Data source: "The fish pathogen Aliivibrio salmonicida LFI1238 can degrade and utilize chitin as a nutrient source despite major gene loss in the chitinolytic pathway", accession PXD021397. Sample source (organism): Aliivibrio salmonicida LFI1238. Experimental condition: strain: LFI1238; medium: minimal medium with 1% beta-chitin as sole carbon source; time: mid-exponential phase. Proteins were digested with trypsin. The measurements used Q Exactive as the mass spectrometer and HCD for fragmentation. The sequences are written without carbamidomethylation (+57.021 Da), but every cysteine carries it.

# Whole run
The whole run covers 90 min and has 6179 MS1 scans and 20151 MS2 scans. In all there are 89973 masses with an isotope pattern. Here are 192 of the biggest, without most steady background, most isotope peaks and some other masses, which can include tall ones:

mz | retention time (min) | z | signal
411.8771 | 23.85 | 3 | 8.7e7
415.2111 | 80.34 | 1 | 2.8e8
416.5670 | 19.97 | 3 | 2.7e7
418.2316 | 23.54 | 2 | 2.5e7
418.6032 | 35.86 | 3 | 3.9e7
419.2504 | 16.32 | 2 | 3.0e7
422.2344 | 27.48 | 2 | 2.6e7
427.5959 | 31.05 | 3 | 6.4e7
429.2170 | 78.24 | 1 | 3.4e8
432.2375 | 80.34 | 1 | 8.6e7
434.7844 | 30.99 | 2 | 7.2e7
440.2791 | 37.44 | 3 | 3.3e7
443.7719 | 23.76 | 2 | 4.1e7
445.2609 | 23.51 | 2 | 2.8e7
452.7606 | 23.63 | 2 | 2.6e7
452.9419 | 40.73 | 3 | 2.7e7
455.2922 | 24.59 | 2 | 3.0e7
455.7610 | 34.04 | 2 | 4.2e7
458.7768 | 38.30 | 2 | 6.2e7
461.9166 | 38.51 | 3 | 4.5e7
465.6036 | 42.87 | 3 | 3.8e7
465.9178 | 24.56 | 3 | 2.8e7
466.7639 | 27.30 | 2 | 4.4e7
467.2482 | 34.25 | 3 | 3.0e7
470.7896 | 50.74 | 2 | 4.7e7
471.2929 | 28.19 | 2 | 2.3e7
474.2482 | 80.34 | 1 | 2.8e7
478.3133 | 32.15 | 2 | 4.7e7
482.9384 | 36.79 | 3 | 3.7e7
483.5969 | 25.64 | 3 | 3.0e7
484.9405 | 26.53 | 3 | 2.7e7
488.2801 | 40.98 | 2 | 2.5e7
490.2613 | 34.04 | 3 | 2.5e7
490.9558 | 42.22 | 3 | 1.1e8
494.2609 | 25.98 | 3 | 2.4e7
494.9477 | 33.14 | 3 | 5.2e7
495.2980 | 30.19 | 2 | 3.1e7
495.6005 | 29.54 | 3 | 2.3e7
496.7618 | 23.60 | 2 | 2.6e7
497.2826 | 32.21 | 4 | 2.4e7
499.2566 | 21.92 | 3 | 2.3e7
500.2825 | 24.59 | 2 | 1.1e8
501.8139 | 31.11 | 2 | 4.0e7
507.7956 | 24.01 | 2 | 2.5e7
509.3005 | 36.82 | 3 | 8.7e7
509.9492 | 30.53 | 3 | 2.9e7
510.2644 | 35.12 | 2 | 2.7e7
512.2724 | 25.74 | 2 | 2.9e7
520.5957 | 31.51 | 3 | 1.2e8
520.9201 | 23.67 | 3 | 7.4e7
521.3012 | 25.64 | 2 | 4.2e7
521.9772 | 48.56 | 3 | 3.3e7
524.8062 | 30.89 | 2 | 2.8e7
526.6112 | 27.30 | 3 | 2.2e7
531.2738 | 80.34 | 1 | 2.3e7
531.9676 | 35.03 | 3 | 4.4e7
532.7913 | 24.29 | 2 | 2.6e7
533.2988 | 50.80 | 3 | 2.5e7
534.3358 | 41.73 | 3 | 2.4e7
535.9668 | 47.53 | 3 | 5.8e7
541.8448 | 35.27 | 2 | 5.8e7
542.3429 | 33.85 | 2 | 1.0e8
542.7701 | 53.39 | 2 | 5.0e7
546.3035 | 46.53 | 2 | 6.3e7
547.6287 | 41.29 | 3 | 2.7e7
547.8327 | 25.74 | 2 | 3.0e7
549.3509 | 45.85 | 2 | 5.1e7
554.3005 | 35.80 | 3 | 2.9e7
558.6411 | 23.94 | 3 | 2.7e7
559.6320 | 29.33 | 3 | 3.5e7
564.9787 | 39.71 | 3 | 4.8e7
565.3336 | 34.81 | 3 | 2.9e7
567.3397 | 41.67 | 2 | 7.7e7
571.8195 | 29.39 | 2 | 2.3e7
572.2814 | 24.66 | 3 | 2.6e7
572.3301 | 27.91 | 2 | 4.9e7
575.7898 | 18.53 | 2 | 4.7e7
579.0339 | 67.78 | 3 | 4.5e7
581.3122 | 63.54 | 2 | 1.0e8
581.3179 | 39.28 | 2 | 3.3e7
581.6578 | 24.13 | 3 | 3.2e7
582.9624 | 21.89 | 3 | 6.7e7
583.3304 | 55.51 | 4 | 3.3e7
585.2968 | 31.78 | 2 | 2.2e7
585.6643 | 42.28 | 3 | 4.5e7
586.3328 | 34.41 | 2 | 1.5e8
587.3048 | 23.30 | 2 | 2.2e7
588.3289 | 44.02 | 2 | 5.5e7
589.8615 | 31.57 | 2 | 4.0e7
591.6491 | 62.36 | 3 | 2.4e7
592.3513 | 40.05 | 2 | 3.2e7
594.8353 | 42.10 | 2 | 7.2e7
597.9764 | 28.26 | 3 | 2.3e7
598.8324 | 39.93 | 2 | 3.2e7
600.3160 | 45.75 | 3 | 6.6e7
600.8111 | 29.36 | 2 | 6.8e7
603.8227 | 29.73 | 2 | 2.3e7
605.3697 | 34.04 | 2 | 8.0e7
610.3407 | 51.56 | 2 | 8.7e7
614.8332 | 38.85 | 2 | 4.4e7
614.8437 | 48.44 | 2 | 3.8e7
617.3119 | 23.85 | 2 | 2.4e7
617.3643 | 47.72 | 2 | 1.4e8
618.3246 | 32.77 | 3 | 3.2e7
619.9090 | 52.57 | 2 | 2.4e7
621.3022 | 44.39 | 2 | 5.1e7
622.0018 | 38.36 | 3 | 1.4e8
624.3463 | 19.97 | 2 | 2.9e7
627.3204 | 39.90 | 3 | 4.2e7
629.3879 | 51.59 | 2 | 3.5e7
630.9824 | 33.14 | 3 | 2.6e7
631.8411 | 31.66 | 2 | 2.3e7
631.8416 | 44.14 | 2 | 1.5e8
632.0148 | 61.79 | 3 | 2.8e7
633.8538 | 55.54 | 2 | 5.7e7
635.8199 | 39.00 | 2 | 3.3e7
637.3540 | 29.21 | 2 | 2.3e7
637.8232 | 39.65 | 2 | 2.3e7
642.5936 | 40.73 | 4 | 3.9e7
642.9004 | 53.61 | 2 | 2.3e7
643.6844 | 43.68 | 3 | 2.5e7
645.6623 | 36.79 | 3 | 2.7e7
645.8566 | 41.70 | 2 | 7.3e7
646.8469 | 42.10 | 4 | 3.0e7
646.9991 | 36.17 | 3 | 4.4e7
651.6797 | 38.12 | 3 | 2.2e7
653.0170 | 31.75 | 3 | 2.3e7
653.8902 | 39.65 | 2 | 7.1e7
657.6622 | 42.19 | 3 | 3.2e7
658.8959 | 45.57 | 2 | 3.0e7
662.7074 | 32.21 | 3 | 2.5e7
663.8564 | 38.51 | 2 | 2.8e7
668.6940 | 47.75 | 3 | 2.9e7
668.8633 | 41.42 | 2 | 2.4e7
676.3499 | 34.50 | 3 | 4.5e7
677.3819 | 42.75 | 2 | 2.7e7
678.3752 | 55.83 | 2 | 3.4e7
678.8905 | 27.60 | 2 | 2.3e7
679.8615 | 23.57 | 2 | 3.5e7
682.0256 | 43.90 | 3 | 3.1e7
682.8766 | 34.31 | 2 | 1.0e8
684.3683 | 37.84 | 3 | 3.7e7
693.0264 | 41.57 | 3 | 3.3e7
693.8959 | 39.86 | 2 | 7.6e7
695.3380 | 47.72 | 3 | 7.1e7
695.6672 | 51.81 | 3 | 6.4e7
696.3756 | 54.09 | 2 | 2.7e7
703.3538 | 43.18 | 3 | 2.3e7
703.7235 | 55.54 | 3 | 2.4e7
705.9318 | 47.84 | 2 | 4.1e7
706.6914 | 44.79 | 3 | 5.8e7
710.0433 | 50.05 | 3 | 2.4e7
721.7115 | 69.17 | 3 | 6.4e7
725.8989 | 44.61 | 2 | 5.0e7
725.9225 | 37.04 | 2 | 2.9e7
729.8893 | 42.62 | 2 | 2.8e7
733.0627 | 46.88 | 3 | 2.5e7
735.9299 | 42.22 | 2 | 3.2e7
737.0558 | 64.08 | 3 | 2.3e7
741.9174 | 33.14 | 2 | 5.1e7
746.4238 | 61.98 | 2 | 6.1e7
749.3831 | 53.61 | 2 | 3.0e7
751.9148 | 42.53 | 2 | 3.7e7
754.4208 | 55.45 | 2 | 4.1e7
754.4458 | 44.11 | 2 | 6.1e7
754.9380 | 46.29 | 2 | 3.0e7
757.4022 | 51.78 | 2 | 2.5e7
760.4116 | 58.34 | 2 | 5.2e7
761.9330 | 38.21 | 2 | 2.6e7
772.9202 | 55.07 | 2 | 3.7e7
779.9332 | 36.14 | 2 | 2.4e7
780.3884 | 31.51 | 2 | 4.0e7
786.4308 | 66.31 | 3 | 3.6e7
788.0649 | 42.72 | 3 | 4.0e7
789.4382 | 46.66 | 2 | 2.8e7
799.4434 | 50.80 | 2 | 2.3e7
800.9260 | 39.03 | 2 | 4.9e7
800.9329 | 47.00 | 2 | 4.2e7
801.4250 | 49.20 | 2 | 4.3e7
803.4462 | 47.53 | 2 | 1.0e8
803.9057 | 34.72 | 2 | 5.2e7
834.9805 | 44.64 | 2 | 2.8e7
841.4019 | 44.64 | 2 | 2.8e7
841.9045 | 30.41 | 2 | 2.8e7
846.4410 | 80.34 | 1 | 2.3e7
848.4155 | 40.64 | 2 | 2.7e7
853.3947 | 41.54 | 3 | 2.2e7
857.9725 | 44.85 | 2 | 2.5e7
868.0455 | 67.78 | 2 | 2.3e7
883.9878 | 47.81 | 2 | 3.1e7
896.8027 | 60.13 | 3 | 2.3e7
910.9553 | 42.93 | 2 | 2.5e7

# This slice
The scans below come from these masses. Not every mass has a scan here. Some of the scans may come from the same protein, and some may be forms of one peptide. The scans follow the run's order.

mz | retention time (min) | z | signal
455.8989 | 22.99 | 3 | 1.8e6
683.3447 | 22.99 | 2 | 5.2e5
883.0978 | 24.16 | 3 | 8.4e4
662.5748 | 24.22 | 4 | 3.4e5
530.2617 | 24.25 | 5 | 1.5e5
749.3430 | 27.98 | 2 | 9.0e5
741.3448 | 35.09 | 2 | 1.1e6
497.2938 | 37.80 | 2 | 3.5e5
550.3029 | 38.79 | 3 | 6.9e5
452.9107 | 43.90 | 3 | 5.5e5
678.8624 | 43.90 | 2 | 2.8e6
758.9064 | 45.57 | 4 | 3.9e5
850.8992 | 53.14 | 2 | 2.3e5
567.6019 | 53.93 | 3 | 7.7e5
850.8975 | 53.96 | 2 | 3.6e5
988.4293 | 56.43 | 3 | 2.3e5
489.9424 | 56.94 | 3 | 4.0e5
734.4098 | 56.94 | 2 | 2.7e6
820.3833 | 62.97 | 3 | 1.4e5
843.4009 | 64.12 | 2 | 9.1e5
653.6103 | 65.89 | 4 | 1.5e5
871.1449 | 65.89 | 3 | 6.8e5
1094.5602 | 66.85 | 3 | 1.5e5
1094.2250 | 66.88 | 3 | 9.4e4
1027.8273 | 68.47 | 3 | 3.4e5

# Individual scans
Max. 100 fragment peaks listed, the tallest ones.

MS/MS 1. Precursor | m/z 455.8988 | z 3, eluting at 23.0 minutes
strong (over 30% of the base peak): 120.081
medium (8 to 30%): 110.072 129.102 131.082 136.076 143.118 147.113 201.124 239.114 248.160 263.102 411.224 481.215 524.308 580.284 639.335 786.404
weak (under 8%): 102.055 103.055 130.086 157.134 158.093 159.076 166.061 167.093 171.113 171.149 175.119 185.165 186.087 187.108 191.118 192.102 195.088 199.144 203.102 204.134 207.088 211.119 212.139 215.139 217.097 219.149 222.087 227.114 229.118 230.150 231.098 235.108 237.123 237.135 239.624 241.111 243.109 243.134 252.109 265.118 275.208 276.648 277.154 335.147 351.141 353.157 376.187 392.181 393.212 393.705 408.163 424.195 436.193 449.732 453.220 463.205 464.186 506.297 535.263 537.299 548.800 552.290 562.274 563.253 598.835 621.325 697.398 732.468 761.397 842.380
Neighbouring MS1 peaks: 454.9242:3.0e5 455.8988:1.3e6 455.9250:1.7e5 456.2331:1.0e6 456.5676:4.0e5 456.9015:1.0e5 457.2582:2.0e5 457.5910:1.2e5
Sequence: THNAGVFDIYTK
Reliability: firm
From: Formate acetyltransferase (pflB, B6EH58)
Annotation:
110.072	Imm-H
120.081	Imm-F
129.102	y1-H2O
130.086	y1-NH3
136.076	Imm-Y
147.113	y1
158.093	NA-CO internal
186.087	NA internal
201.124	DI-CO internal
211.119	a2
229.118	DI internal
230.150	y2-H2O
235.108	FD-CO internal
237.123	YT-CO internal
239.114	b2
241.111	b5^2
243.109	NAG internal
248.160	y2
252.109	HN internal
263.102	FD internal
265.118	YT internal
277.154	IY internal
335.147	b3-H2O
353.157	b3
376.187	FDI internal
392.181	DIY internal
393.212	y3-H2O
393.705	y6^2
411.224	y3
424.195	b4
453.220	a5
463.205	b5-H2O
464.186	b5-NH3
481.215	b5
506.297	y4-H2O
524.308	y4
552.290	a6
562.274	b6-H2O
563.253	b6-NH3
580.284	b6
621.325	y5-H2O
639.335	y5
786.404	y6
842.380	b8

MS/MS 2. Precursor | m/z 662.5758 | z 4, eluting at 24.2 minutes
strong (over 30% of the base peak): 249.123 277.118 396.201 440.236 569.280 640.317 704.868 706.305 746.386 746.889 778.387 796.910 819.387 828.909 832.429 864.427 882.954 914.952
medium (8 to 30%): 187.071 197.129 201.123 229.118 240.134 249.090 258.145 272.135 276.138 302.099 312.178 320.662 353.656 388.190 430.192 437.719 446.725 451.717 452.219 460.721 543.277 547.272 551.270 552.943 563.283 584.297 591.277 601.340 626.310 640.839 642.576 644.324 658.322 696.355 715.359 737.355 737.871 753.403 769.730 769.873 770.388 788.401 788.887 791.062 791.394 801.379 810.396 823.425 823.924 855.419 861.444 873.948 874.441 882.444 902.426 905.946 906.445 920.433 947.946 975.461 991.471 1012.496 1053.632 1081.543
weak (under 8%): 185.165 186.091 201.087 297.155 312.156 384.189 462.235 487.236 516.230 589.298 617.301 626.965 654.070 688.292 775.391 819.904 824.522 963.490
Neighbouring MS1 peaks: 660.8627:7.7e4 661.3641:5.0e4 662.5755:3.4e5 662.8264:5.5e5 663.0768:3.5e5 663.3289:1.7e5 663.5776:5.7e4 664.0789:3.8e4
Sequence: FEKGEDLTATM(+15.99)QLREEIAEQHR
Reliability: firm
From: Formate acetyltransferase (pflB, B6EH58)
Annotation:
187.071	GE internal
201.087	AE internal
201.123	DL-CO internal
229.118	DL internal
240.134	EK-H2O internal
249.090	TM(+15.99) internal
249.123	a2
258.145	EK internal
276.138	y4-H2O^2
277.118	b2
302.099	GED internal
312.178	y2
320.662	y5^2
353.656	b6^2
388.190	b3-NH3
430.192	KGED internal
440.236	y3
451.717	b8-H2O^2
460.721	b8^2
462.235	b4
487.236	b9-H2O^2
551.270	y4-H2O
552.943	y13^3
563.283	a5
569.280	y4
584.297	y9^2
591.277	b5
640.317	y5
640.839	y10^2
658.322	p-NH3^4
688.292	b6-H2O
696.355	y11-NH3^2
704.868	y11^2
706.305	b6
746.386	y12-CH4SO^2
746.889	y12-CH4SO^2 M+1
753.403	y6
769.873	y12-NH3^2
778.387	y12^2
791.062	y20^3
791.394	a7
796.910	y13-CH4SO^2
801.379	b7-H2O
810.396	b14-NH3^2
819.387	b7
819.904	y13-H2O^2
828.909	y13^2
832.429	y14-CH4SO^2
855.419	y14-H2O^2
864.427	y14^2
882.444	y7
882.954	y15-CH4SO^2
902.426	b8-H2O
905.946	y15-H2O^2
906.445	y15-NH3^2
914.952	y15^2
920.433	b8
947.946	b16^2
991.471	b9

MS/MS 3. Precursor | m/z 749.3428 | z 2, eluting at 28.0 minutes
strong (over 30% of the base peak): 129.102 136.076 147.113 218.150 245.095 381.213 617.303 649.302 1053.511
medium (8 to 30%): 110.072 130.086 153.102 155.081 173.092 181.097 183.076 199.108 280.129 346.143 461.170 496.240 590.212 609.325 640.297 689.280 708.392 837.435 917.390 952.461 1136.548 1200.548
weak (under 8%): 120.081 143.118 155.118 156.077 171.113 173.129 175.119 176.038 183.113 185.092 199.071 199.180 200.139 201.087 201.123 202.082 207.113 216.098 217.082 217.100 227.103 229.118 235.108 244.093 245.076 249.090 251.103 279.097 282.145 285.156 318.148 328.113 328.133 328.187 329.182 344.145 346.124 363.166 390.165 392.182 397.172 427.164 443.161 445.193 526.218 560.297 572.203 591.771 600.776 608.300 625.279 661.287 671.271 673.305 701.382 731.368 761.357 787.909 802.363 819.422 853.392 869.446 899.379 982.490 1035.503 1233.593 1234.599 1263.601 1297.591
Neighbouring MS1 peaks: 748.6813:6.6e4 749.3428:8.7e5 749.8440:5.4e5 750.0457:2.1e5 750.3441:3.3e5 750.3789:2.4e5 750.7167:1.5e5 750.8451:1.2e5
Sequence: EAPM(+15.99)TDEVLDYAK
Reliability: firm
From: Formate acetyltransferase (pflB, B6EH58)
Annotation:
129.102	y1-H2O
130.086	y1-NH3
136.076	Imm-Y
147.113	y1
173.092	a2
183.076	b2-H2O
199.071	TD-H2O internal
200.139	y2-H2O
201.087	b2
201.123	y2-NH3
207.113	YA-CO internal
217.082	TD internal
217.100	PM(+15.99)-CO internal
218.150	y2
229.118	EV internal
235.108	YA internal
245.076	DE internal
245.095	PM(+15.99) internal
249.090	M(+15.99)T internal
251.103	DY-CO internal
279.097	DY internal
280.129	b3-H2O
328.113	TDE-H2O internal
328.133	PM(+15.99)T-H2O internal
328.187	VLD internal
344.145	DEV internal
346.124	TDE internal
346.143	PM(+15.99)T internal
381.213	y3
392.182	LDY internal
427.164	b4-H2O
445.193	TDEV internal
461.170	PM(+15.99)TD internal
496.240	y4
590.212	PM(+15.99)TDE internal
591.771	y10-H2O^2
600.776	y10^2
609.325	y5
617.303	y11-CH4SO^2
640.297	y11-H2O^2
649.302	y11^2
689.280	PM(+15.99)TDEV internal
708.392	y6
819.422	y7-H2O
837.435	y7
952.461	y8
1035.503	y9-H2O
1053.511	y9
1136.548	y10-CH4SO
1200.548	y10
1233.593	y11-CH4SO
1234.599	y11-CH4SO M+1
1297.591	y11

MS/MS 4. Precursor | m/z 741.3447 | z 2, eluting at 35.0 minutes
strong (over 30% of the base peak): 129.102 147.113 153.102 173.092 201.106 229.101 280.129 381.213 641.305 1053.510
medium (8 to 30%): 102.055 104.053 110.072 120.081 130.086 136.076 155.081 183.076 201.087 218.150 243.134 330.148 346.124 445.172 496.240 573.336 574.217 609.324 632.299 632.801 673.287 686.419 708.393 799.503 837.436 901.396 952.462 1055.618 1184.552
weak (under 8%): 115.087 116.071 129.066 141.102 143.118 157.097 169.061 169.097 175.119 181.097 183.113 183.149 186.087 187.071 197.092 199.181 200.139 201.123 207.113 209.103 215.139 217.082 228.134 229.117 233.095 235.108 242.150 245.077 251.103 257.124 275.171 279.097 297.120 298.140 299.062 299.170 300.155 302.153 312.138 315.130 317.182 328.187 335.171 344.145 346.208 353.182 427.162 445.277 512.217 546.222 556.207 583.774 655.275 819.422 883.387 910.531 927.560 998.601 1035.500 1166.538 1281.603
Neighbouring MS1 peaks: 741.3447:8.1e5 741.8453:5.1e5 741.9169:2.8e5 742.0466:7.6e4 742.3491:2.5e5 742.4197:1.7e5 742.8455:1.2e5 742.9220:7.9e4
Relative to scan 3, this peptide measures about 16.00 Da lighter. Shared peaks include that scan's y2, y3, y4, y5, y6, y7, y8 and y9. Shifted by that mass, divided by the ion's charge: scan 3's y10 to 1184.552, y11 to 1281.603, y11^2 to 641.305.
Sequence: EAPMTDEVLDYAK
Reliability: firm
From: Formate acetyltransferase (pflB, B6EH58)
Annotation:
102.055	a1
104.053	Imm-M
129.102	y1-H2O
130.086	y1-NH3
136.076	Imm-Y
141.102	AP-CO internal
147.113	y1
169.097	AP internal
173.092	a2
183.076	b2-H2O
200.139	y2-H2O
201.087	b2
201.106	PM-CO internal
201.123	y2-NH3
207.113	YA-CO internal
217.082	TD internal
218.150	y2
229.101	PM internal
229.117	EV internal
233.095	MT internal
235.108	YA internal
245.077	DE internal
251.103	DY-CO internal
279.097	DY internal
280.129	b3-H2O
298.140	b3
312.138	PMT-H2O internal
328.187	VLD internal
330.148	PMT internal
344.145	DEV internal
346.124	TDE internal
381.213	y3
445.172	PMTD internal
496.240	y4
512.217	b5-H2O
574.217	PMTDE internal
583.774	y10-H2O^2
609.324	y5
632.299	y11-H2O^2
632.801	y11-H2O^2 M+1
641.305	y11^2
673.287	PMTDEV internal
708.393	y6
819.422	y7-H2O
837.436	y7
952.462	y8
1035.500	y9-H2O
1053.510	y9
1166.538	y10-H2O
1184.552	y10
1281.603	y11
Likely co-fragmented peptide: LEGQGAQILGAVAGAK (2+), giving b2 243.134, y3 275.171, b3 300.155, y4 346.208, y5 445.277, y7 573.336, y8 686.419, y9 799.503, y10 927.560, y11 998.601, y12 1055.618

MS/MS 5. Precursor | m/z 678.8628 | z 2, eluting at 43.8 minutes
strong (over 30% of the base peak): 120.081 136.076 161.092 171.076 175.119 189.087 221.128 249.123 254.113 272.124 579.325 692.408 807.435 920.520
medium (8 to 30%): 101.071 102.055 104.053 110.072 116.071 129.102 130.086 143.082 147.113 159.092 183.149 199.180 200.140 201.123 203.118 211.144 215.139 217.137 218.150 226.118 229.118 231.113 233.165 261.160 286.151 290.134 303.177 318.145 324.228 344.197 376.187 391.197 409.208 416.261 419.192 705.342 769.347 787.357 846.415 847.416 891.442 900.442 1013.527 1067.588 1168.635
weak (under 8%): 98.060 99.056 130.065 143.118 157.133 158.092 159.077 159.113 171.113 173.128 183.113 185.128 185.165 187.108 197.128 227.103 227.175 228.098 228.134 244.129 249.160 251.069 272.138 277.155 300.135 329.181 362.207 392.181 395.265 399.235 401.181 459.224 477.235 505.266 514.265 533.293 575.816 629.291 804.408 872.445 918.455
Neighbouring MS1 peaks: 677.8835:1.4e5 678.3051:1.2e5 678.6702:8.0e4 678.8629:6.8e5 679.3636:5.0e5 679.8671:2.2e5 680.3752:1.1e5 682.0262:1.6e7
Sequence: TSTFLDIYIQR
Reliability: firm
From: Formate acetyltransferase (pflB, B6EH58)
Annotation:
101.071	Imm-Q
120.081	Imm-F
136.076	Imm-Y
158.092	y1-NH3
161.092	a2
171.076	b2-H2O
175.119	y1
189.087	b2
201.123	LD-CO internal
221.128	TF-CO internal
229.118	LD internal
231.113	TF-H2O internal
233.165	FL-CO internal
249.123	TF internal
249.160	IY-CO internal
261.160	FL internal
272.124	b3-H2O
277.155	IY internal
286.151	y2-NH3
290.134	b3
303.177	y2
344.197	TFL-H2O internal
362.207	TFL internal
376.187	FLD internal
392.181	DIY internal
399.235	y3-NH3
416.261	y3
419.192	b4-H2O
477.235	TFLD internal
505.266	LDIY internal
575.816	y9-H2O^2
579.325	y4
692.408	y5
807.435	y6
920.520	y7
1067.588	y8
1168.635	y9

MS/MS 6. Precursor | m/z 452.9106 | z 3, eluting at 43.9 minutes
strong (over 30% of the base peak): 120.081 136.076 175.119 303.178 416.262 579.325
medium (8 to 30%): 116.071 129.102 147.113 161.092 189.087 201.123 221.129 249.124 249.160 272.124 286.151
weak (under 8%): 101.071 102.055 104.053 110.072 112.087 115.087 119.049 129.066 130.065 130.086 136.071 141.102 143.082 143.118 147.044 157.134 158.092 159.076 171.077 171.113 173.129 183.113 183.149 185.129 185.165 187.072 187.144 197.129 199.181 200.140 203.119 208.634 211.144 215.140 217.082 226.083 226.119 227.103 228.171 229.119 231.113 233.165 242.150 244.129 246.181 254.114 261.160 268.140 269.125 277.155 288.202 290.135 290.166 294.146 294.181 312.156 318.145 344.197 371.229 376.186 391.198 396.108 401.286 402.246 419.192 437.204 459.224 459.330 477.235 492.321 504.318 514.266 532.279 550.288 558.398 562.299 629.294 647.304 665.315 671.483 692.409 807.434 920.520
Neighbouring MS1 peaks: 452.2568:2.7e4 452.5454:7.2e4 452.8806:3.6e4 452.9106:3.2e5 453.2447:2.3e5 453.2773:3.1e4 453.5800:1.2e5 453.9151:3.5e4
The same neutral mass as scan 5, at another charge and at about the same time. Recurring here: that scan's b3, y1, y2, y3, y4, y5, y6 and y7.
Sequence: TSTFLDIYIQR
Reliability: firm
From: Formate acetyltransferase (pflB, B6EH58)
Annotation:
101.071	Imm-Q
112.087	Imm-R-NH3
120.081	Imm-F
136.076	Imm-Y
158.092	y1-NH3
161.092	a2
171.077	b2-H2O
175.119	y1
189.087	b2
201.123	LD-CO internal
208.634	y3^2
221.129	TF-CO internal
229.119	LD internal
231.113	TF-H2O internal
233.165	FL-CO internal
242.150	IQ internal
249.124	TF internal
249.160	IY-CO internal
261.160	FL internal
272.124	b3-H2O
277.155	IY internal
286.151	y2-NH3
290.135	b3
290.166	y4^2
303.178	y2
376.186	FLD internal
416.262	y3
419.192	b4-H2O
437.204	b4
477.235	TFLD internal
532.279	b5-H2O
550.288	b5
562.299	y4-NH3
579.325	y4
647.304	b6-H2O
665.315	b6
692.409	y5
807.434	y6
920.520	y7

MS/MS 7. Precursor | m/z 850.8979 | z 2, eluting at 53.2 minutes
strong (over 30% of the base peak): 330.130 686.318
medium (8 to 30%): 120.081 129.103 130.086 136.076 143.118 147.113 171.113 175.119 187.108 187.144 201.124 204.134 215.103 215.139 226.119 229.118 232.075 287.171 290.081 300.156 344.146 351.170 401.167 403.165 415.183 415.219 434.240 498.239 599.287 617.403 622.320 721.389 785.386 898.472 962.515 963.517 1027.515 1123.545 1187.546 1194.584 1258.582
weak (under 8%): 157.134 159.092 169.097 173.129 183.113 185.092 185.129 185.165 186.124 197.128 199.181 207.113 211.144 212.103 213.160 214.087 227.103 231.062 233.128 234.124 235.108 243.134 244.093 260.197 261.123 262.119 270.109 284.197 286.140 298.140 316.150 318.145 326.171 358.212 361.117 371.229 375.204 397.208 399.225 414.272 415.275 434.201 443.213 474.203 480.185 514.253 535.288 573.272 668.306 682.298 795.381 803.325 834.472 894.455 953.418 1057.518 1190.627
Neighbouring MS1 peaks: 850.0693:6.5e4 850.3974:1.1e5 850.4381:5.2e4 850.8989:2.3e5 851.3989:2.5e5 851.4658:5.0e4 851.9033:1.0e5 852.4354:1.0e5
Sequence: VDDIACELVSTFM(+15.99)GK
Reliability: firm
From: Formate acetyltransferase (pflB, B6EH58)
Annotation:
120.081	Imm-F
129.103	y1-H2O
130.086	y1-NH3
147.113	y1
186.124	y2-H2O
187.108	a2
204.134	y2
215.103	b2
287.171	y3-CH4SO
300.156	DIA internal
330.130	b3
344.146	DDI internal
351.170	y3
361.117	ACE internal
403.165	CEL internal
415.183	DDIA internal
415.219	a4
434.240	y4-CH4SO
443.213	b4
474.203	IACE internal
498.239	y4
514.253	b5
535.288	y5-CH4SO
599.287	y5
622.320	y6-CH4SO
668.306	y6-H2O
686.318	y6
721.389	y7-CH4SO
785.386	y7
803.325	b7
834.472	y8-CH4SO
898.472	y8
963.517	y9-CH4SO
1027.515	y9
1123.545	y10-CH4SO
1187.546	y10
1194.584	y11-CH4SO
1258.582	y11

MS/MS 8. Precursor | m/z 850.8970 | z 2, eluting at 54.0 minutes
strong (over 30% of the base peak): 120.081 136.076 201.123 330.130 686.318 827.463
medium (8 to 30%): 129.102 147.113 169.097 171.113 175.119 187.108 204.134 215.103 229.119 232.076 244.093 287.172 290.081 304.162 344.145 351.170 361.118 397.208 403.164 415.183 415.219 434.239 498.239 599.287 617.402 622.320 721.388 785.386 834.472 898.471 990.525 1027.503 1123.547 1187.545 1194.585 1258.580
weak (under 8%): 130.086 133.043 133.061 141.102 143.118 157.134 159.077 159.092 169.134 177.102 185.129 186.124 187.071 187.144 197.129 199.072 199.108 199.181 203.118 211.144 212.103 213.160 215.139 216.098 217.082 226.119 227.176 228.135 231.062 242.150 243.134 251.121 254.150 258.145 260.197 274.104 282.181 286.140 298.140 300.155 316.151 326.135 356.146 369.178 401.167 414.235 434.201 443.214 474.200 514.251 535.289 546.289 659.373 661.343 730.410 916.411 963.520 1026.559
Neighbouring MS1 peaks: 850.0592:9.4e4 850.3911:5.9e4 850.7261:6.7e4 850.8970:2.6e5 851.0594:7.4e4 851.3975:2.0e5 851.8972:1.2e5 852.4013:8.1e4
The same precursor as scan 7. Shared peaks include that scan's y3, y4, y5, y6, y7, y8, y10 and y11.
Sequence: VDDIACELVSTFM(+15.99)GK
Reliability: firm
From: Formate acetyltransferase (pflB, B6EH58)
Annotation:
120.081	Imm-F
129.102	y1-H2O
130.086	y1-NH3
133.043	Imm-C(cam)
147.113	y1
186.124	y2-H2O
187.108	a2
204.134	y2
215.103	b2
287.172	y3-CH4SO
300.155	DIA internal
330.130	b3
344.145	DDI internal
351.170	y3
361.118	ACE internal
403.164	CEL internal
415.183	DDIA internal
415.219	a4
434.239	y4-CH4SO
443.214	b4
474.200	IACE internal
498.239	y4
514.251	b5
535.289	y5-CH4SO
599.287	y5
622.320	y6-CH4SO
686.318	y6
721.388	y7-CH4SO
785.386	y7
834.472	y8-CH4SO
898.471	y8
916.411	b8
963.520	y9-CH4SO
1123.547	y10-CH4SO
1187.545	y10
1194.585	y11-CH4SO
1258.580	y11

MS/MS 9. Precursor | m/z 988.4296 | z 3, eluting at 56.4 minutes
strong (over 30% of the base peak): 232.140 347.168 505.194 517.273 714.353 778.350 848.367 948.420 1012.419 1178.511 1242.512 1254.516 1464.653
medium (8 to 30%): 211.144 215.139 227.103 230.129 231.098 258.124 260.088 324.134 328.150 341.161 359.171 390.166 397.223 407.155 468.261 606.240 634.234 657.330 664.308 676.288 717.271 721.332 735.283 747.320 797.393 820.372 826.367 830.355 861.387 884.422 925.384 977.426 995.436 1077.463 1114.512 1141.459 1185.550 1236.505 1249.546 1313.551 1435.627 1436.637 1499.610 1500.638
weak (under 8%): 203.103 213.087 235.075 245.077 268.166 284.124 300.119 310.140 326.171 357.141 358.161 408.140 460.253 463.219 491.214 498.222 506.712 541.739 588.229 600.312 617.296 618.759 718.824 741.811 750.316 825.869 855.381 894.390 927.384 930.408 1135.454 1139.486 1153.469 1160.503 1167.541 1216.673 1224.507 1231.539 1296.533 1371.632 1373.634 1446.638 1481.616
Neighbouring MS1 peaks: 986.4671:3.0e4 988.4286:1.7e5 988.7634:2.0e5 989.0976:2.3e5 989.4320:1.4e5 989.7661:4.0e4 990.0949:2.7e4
Sequence: TPEYDELFSGDPIWATESM(+15.99)GGM(+15.99)GLDGR
Reliability: firm
From: Formate acetyltransferase (pflB, B6EH58)
Annotation:
203.103	TE-CO internal
211.144	PI internal
213.087	DP internal
227.103	PE internal
230.129	WA-CO internal
231.098	TE internal
232.140	y2
235.075	SM(+15.99) internal
245.077	DE internal
258.124	WA internal
260.088	SGD internal
310.140	b3-H2O
326.171	DPI internal
328.150	b3
341.161	WAT-H2O internal
347.168	y3
357.141	SGDP internal
358.161	DEL internal
359.171	WAT internal
390.166	PEY internal
397.223	PIW internal
407.155	FSGD internal
408.140	EYD internal
460.253	y4
463.219	a4
468.261	PIWA internal
491.214	b4
505.194	PEYD internal
506.712	y10^2
517.273	y5
588.229	b5-H2O
600.312	y6-CH4SO
606.240	b5
634.234	PEYDE internal
657.330	y7-CH4SO
664.308	y6
714.353	y8-CH4SO
717.271	b6-H2O
721.332	y7
735.283	b6
747.320	PEYDEL internal
750.316	y14^2
778.350	y8
820.372	a7
830.355	b7-H2O
848.367	b7
855.381	y16^2
861.387	y9-CH4SO
925.384	y9
948.420	y10-CH4SO
977.426	b8-H2O
995.436	b8
1012.419	y10
1077.463	y11-CH4SO
1139.486	b10
1141.459	y11
1178.511	y12-CH4SO
1224.507	y12-H2O
1236.505	b11-H2O
1242.512	y12
1249.546	y13-CH4SO
1254.516	b11
1313.551	y13
1435.627	y14-CH4SO
1436.637	y14-CH4SO M+1
1446.638	b13-H2O
1464.653	b13
1481.616	y14-H2O

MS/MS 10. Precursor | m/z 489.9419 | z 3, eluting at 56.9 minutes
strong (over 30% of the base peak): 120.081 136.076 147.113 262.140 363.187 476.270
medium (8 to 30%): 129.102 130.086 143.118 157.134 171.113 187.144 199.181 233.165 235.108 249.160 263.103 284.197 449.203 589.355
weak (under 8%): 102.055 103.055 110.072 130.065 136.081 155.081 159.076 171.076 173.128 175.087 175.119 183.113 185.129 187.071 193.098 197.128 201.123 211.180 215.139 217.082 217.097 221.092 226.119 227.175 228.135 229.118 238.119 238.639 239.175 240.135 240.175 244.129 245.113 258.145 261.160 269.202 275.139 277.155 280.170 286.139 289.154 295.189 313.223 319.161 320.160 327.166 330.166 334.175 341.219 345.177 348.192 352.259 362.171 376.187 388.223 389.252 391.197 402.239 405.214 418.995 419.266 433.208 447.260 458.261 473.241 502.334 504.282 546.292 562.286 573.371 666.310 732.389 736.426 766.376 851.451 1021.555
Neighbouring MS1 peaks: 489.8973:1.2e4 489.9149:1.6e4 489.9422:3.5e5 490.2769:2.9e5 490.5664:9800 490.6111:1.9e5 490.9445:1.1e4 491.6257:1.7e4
Sequence: VALYGIDFLITDK
Reliability: firm
From: Formate acetyltransferase (pflB, B6EH58)
Annotation:
120.081	Imm-F
129.102	y1-H2O
130.086	y1-NH3
136.076	Imm-Y
143.118	a2
147.113	y1
157.134	AL-CO internal
171.113	b2
185.129	AL internal
187.144	IT-CO internal
193.098	YG-CO internal
197.128	IT-H2O internal
199.181	LI-CO internal
201.123	ID-CO internal
215.139	IT internal
217.082	TD internal
221.092	YG internal
227.175	LI internal
229.118	ID internal
233.165	FL-CO internal
235.108	DF-CO internal
238.639	y4^2
244.129	y2-H2O
245.113	y2-NH3
249.160	LY-CO internal
261.160	FL internal
262.140	y2
263.103	DF internal
277.155	LY internal
284.197	b3
286.139	GID internal
330.166	ITD internal
334.175	LYG internal
345.177	y3-H2O
348.192	ALY internal
363.187	y3
376.187	IDF internal
405.214	ALYG internal
419.266	a4
433.208	GIDF internal
447.260	b4
449.203	YGID internal
458.261	y4-H2O
476.270	y4
504.282	b5
589.355	y5
732.389	b7
736.426	y6
851.451	y7
1021.555	y9

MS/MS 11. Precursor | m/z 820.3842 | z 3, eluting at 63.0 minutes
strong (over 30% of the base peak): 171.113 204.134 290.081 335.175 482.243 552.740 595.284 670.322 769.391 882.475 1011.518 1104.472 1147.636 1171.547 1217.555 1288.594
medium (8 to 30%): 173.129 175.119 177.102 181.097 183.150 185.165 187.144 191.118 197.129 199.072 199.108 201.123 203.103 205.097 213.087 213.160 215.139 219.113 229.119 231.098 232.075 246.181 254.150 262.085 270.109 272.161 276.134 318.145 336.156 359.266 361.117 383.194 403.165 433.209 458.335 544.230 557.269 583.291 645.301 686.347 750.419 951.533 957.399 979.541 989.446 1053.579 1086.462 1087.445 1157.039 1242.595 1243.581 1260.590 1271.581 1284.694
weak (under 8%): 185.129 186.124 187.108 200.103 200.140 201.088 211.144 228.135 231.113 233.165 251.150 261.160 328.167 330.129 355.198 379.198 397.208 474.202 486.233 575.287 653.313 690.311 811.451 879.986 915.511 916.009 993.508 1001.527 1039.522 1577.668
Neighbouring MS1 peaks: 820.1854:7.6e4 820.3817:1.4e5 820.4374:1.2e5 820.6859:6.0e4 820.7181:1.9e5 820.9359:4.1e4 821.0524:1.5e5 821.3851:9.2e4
Sequence: FGNNDARVDDIACELVSTFMGK
Reliability: firm
From: Formate acetyltransferase (pflB, B6EH58)
Annotation:
177.102	a2
185.129	IA internal
185.165	LV-CO internal
186.124	y2-H2O
187.108	y2-NH3
201.123	DI-CO internal
204.134	y2
205.097	b2
213.160	LV internal
229.119	DI internal
232.075	AC internal
262.085	CE-CO internal
290.081	CE internal
318.145	y3-NH3
330.129	VDD internal
335.175	y3
336.156	STF internal
361.117	ACE internal
403.165	CEL internal
474.202	IACE internal
482.243	y4
486.233	RVDD internal
544.230	b10-NH3^2
552.740	b10^2
583.291	y5
670.322	y6
769.391	y7
882.475	y8
989.446	b9
993.508	y9-H2O
1011.518	y9
1086.462	b10-H2O
1087.445	b10-NH3
1104.472	b10
1171.547	y10
1217.555	b11
1242.595	y11
1260.590	a12
1288.594	b12
1577.668	b14
Likely co-fragmented peptide: GITEPTPTFSAAFGAAFLTLHPTQYAEVLVK (4+), giving b2 171.113, y2 246.181, b3 272.161, y3 359.266, y4 458.335, y10 1147.636, y11 1284.694

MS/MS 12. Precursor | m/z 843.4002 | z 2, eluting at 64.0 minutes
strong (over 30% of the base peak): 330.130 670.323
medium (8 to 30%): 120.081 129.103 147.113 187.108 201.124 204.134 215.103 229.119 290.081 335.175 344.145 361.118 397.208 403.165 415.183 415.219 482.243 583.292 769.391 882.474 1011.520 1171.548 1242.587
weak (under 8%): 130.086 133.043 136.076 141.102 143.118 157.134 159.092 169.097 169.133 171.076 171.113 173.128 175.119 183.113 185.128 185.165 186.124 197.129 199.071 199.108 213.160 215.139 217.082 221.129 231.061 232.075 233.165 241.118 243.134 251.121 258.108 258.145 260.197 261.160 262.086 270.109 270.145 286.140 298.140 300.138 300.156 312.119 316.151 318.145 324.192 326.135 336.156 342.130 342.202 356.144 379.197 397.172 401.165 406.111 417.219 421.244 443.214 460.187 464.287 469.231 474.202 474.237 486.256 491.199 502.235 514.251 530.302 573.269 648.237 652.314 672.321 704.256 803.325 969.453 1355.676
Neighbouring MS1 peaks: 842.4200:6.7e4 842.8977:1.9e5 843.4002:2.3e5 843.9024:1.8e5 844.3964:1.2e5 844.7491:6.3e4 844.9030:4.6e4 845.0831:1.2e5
Sequence: VDDIACELVSTFMGK at M+1
Reliability: firm
From: Formate acetyltransferase (pflB, B6EH58)
Annotation:
120.081	Imm-F
129.103	y1-H2O
130.086	y1-NH3
133.043	Imm-C(cam)
147.113	y1
157.134	IA-CO internal
185.128	IA internal
185.165	LV-CO internal
186.124	y2-H2O
187.108	a2
201.124	DI-CO internal
204.134	y2
213.160	LV internal
215.103	b2
215.139	EL-CO internal
229.119	DI internal
231.061	DD internal
232.075	AC internal
243.134	EL internal
262.086	CE-CO internal
290.081	CE internal
300.156	DIA internal
312.119	b3-H2O
318.145	y3-NH3
324.192	ELV-H2O internal
330.130	b3
335.175	y3
336.156	STF internal
342.202	ELV internal
344.145	DDI internal
361.118	ACE internal
403.165	CEL internal
415.183	DDIA internal
415.219	a4
443.214	b4
460.187	DIAC internal
474.202	IACE internal
482.243	y4
486.256	a5
502.235	CELV internal
514.251	b5
583.292	y5
652.314	y6-H2O
670.323	y6
769.391	y7
803.325	b7
882.474	y8
1011.520	y9
1171.548	y10
1242.587	y11
1355.676	y12

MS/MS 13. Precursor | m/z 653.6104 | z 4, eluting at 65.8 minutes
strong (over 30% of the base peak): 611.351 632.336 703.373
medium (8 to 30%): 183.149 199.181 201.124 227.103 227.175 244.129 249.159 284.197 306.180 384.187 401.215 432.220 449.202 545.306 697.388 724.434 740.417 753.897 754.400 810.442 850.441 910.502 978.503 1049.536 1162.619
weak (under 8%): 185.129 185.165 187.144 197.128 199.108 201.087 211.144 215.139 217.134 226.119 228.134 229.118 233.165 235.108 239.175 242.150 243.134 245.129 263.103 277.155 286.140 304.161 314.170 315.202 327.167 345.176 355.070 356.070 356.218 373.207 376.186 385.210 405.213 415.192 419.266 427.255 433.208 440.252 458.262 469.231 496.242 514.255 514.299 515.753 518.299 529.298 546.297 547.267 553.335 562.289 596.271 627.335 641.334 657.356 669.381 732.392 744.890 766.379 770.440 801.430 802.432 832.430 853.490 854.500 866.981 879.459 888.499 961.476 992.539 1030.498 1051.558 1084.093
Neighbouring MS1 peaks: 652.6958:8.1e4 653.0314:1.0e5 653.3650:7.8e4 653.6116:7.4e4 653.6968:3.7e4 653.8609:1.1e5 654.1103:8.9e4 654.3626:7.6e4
Compared with scan 10, the neutral mass is about 1143.61 Da heavier. Recurring here: that scan's b3 and b7. Shifted by that mass, divided by the ion's charge: scan 10's y4^2 to 810.442 (y14^2 here).
Sequence: VALYGIDFLITDKLAQFASLQER
Reliability: firm
From: Formate acetyltransferase (pflB, B6EH58)
Annotation:
284.197	b3
286.140	GID internal
304.161	y2
327.167	TDK-H2O internal
345.176	TDK internal
376.186	IDF internal
405.213	ALYG internal
415.192	y3-NH3
432.220	y3
433.208	GIDF internal
449.202	YGID internal
458.262	ITDK internal
545.306	y4
632.336	y5
703.373	y6
732.392	b7
744.890	y13-H2O^2
753.897	y13^2
754.400	y13^2 M+1
801.430	y14-H2O^2
810.442	y14^2
832.430	y7-H2O
850.441	y7
866.981	y15^2
879.459	b8
961.476	y8-NH3
978.503	y8
992.539	b9
1049.536	y9
1162.619	y10
Likely co-fragmented peptide: IIELAEALDTYIPLPER (3+), giving b2 227.175, b3 356.218, y3 401.215, y4 514.299, y5 611.351, b6 669.381, y6 724.434, b7 740.417

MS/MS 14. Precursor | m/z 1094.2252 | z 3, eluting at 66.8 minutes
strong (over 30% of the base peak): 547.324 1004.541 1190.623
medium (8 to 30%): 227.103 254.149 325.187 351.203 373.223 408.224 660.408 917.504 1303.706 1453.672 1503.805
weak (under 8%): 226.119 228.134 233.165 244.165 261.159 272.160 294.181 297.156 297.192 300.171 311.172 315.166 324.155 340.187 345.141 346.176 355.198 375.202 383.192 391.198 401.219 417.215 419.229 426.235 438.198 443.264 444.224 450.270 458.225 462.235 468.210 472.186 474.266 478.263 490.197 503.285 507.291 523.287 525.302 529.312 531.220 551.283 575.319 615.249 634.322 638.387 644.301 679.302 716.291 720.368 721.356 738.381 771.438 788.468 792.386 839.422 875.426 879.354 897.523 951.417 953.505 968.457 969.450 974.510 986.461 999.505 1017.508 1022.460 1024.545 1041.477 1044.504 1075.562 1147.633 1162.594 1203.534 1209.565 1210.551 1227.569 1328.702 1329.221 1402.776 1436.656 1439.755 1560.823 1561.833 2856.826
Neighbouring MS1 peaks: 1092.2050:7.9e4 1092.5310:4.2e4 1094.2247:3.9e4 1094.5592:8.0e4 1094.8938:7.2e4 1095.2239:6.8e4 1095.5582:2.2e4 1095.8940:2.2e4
Sequence: FLNSLYTM(+15.99)GPSPEPNITVLWSEQLPVGFK
Reliability: firm
From: Formate acetyltransferase (pflB, B6EH58)
Annotation:
227.103	PE internal
228.134	LN internal
233.165	a2
254.149	PVG internal
261.159	b2
294.181	y2
297.156	LNS-H2O internal
300.171	LW internal
315.166	LNS internal
324.155	PEP internal
325.187	PNI internal
345.141	SEQ internal
351.203	y3
375.202	b3
401.219	PVGF internal
426.235	PNIT internal
438.198	PEPN internal
444.224	b4-H2O
450.270	y4
458.225	SEQL internal
462.235	b4
525.302	PNITV internal
531.220	WSEQ internal
547.324	y5
551.283	PEPNI internal
575.319	b5
638.387	PNITVL internal
660.408	y6
720.368	b6-H2O
721.356	b6-NH3
738.381	b6
771.438	y7-NH3
788.468	y7
839.422	b7
917.504	y8
968.457	b8-H2O
986.461	b8
1004.541	y9
1190.623	y10
1209.565	b11-H2O
1210.551	b11-NH3
1227.569	b11
1303.706	y11
1402.776	y12
1453.672	b13
1503.805	y13

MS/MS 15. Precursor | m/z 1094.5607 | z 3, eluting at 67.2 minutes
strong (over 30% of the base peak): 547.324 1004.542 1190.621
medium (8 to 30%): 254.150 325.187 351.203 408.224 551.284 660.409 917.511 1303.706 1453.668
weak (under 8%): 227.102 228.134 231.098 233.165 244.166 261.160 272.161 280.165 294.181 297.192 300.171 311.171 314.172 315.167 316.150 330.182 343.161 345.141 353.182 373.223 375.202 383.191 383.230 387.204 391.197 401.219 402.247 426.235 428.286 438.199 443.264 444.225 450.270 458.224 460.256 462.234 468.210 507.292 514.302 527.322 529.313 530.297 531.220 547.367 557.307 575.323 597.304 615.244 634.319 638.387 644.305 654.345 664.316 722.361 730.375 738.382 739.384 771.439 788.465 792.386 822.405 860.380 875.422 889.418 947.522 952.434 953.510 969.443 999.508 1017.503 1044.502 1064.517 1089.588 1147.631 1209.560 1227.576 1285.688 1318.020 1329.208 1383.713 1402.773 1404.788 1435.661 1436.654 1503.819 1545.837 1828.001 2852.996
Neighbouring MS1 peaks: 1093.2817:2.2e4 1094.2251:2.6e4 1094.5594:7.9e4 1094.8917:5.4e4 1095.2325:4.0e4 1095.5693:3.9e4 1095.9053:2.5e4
Sequence: FLNSLYTM(+15.99)GPSPEPNITVLWSEQLPVGFK at M+1
Reliability: firm
From: Formate acetyltransferase (pflB, B6EH58)
Annotation:
227.102	PE internal
228.134	LN internal
233.165	a2
254.150	PVG internal
261.160	b2
294.181	y2
300.171	LW internal
315.167	LNS internal
325.187	PNI internal
345.141	SEQ internal
351.203	y3
375.202	b3
387.204	LWS internal
401.219	PVGF internal
426.235	PNIT internal
438.199	PEPN internal
444.225	b4-H2O
450.270	y4
458.224	SEQL internal
462.234	b4
530.297	y5-NH3
531.220	WSEQ internal
547.324	y5
551.284	PEPNI internal
557.307	b5-H2O
575.323	b5
638.387	PNITVL internal
660.409	y6
738.382	b6
739.384	b6 M+1
771.439	y7-NH3
788.465	y7
822.405	b7-NH3
917.511	y8
969.443	b8-NH3
1004.542	y9
1190.621	y10
1209.560	b11-H2O
1227.576	b11
1285.688	y11-H2O
1303.706	y11
1402.773	y12
1435.661	b13-H2O
1436.654	b13-NH3
1453.668	b13
1503.819	y13
1828.001	y16

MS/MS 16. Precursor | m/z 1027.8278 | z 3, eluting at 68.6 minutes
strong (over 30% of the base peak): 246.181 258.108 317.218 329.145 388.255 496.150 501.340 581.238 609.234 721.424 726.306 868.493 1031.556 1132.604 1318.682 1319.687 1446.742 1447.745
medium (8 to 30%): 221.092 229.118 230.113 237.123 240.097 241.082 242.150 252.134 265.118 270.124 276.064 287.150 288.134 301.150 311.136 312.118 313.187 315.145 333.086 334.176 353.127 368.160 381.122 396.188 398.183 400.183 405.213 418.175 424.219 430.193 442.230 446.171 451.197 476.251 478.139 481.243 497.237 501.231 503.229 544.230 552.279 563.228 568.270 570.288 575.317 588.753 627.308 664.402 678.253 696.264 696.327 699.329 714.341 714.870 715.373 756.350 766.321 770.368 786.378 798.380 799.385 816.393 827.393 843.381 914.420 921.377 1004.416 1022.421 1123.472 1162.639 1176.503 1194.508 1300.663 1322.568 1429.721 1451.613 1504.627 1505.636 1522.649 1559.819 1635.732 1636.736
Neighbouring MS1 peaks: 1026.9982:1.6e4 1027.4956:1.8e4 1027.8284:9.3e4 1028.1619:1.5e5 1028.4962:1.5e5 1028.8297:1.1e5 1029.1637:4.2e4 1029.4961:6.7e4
Sequence: YGCDISGPATTAQEAIQWTYFGYLAAVK
Reliability: firm
From: Formate acetyltransferase (pflB, B6EH58)
Annotation:
221.092	b2
229.118	DI internal
230.113	QE-CO internal
237.123	TY-CO internal
240.097	QE-H2O internal
242.150	IQ internal
246.181	y2
258.108	QE internal
265.118	TY internal
270.124	WT-H2O internal
276.064	CD internal
287.150	QW-CO internal
288.134	WT internal
301.150	TAQ internal
311.136	AQE-H2O internal
313.187	AIQ internal
315.145	QW internal
317.218	y3
329.145	AQE internal
333.086	GCD internal
334.176	GYL internal
353.127	a3
368.160	YFG internal
381.122	b3
388.255	y4
400.183	AQEA internal
405.213	GYLA internal
430.193	TAQE internal
442.230	QEAI internal
446.171	GCDI internal
451.197	WTY internal
478.139	b4-H2O
481.243	FGYL internal
496.150	b4
501.340	y5
570.288	PATTAQ internal
581.238	a5
609.234	b5
664.402	y6
678.253	b6-H2O
696.264	b6
714.870	y12-H2O^2
721.424	y7
868.493	y8
921.377	b9
1004.416	b10-H2O
1022.421	b10
1031.556	y9
1123.472	b11
1132.604	y10
1176.503	b12-H2O
1194.508	b12
1300.663	y11-H2O
1318.682	y11
1319.687	y11 M+1
1322.568	b13
1429.721	y12-NH3
1446.742	y12
1447.745	y12 M+1
1451.613	b14
1504.627	b15-H2O
1505.636	b15-H2O M+1
1522.649	b15
1559.819	y13
1635.732	b16
1636.736	b16 M+1

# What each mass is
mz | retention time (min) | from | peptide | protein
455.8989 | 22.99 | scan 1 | THNAGVFDIYTK | pflB
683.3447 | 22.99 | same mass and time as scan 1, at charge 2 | THNAGVFDIYTK | pflB
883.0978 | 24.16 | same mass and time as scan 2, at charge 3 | FEKGEDLTATM(+15.99)QLREEIAEQHR | pflB
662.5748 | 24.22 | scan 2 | FEKGEDLTATM(+15.99)QLREEIAEQHR | pflB
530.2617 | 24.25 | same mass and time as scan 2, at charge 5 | FEKGEDLTATM(+15.99)QLREEIAEQHR | pflB
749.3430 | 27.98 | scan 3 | EAPM(+15.99)TDEVLDYAK | pflB
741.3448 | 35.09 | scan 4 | EAPMTDEVLDYAK | pflB
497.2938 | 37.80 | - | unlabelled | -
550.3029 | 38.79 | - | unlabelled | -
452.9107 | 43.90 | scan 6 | TSTFLDIYIQR | pflB
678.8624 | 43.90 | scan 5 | TSTFLDIYIQR | pflB
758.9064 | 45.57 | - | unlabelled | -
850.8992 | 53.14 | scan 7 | VDDIACELVSTFM(+15.99)GK | pflB
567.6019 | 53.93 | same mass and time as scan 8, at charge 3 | VDDIACELVSTFM(+15.99)GK | pflB
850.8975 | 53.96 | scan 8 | VDDIACELVSTFM(+15.99)GK | pflB
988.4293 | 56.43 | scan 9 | TPEYDELFSGDPIWATESM(+15.99)GGM(+15.99)GLDGR | pflB
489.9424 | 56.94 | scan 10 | VALYGIDFLITDK | pflB
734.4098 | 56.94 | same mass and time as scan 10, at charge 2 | VALYGIDFLITDK | pflB
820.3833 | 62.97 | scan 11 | FGNNDARVDDIACELVSTFMGK | pflB
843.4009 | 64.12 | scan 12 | VDDIACELVSTFMGK at M+1 | pflB
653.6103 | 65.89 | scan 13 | VALYGIDFLITDKLAQFASLQER | pflB
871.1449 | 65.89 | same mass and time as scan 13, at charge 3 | VALYGIDFLITDKLAQFASLQER | pflB
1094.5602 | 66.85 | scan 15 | FLNSLYTM(+15.99)GPSPEPNITVLWSEQLPVGFK at M+1 | pflB
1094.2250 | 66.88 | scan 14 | FLNSLYTM(+15.99)GPSPEPNITVLWSEQLPVGFK | pflB
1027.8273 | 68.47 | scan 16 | YGCDISGPATTAQEAIQWTYFGYLAAVK | pflB

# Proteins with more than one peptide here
- Scans 1, 2, 3, 4, 5, 6, 7, 8, 9, 10, 11, 12, 13, 14, 15 and 16: 11 peptides of Formate acetyltransferase (pflB, B6EH58). These scans cover residues 142-153, 183-227, 239-266, 278-288, 319-345, 355-383, 461-473 and 565-586 of its 758 residues.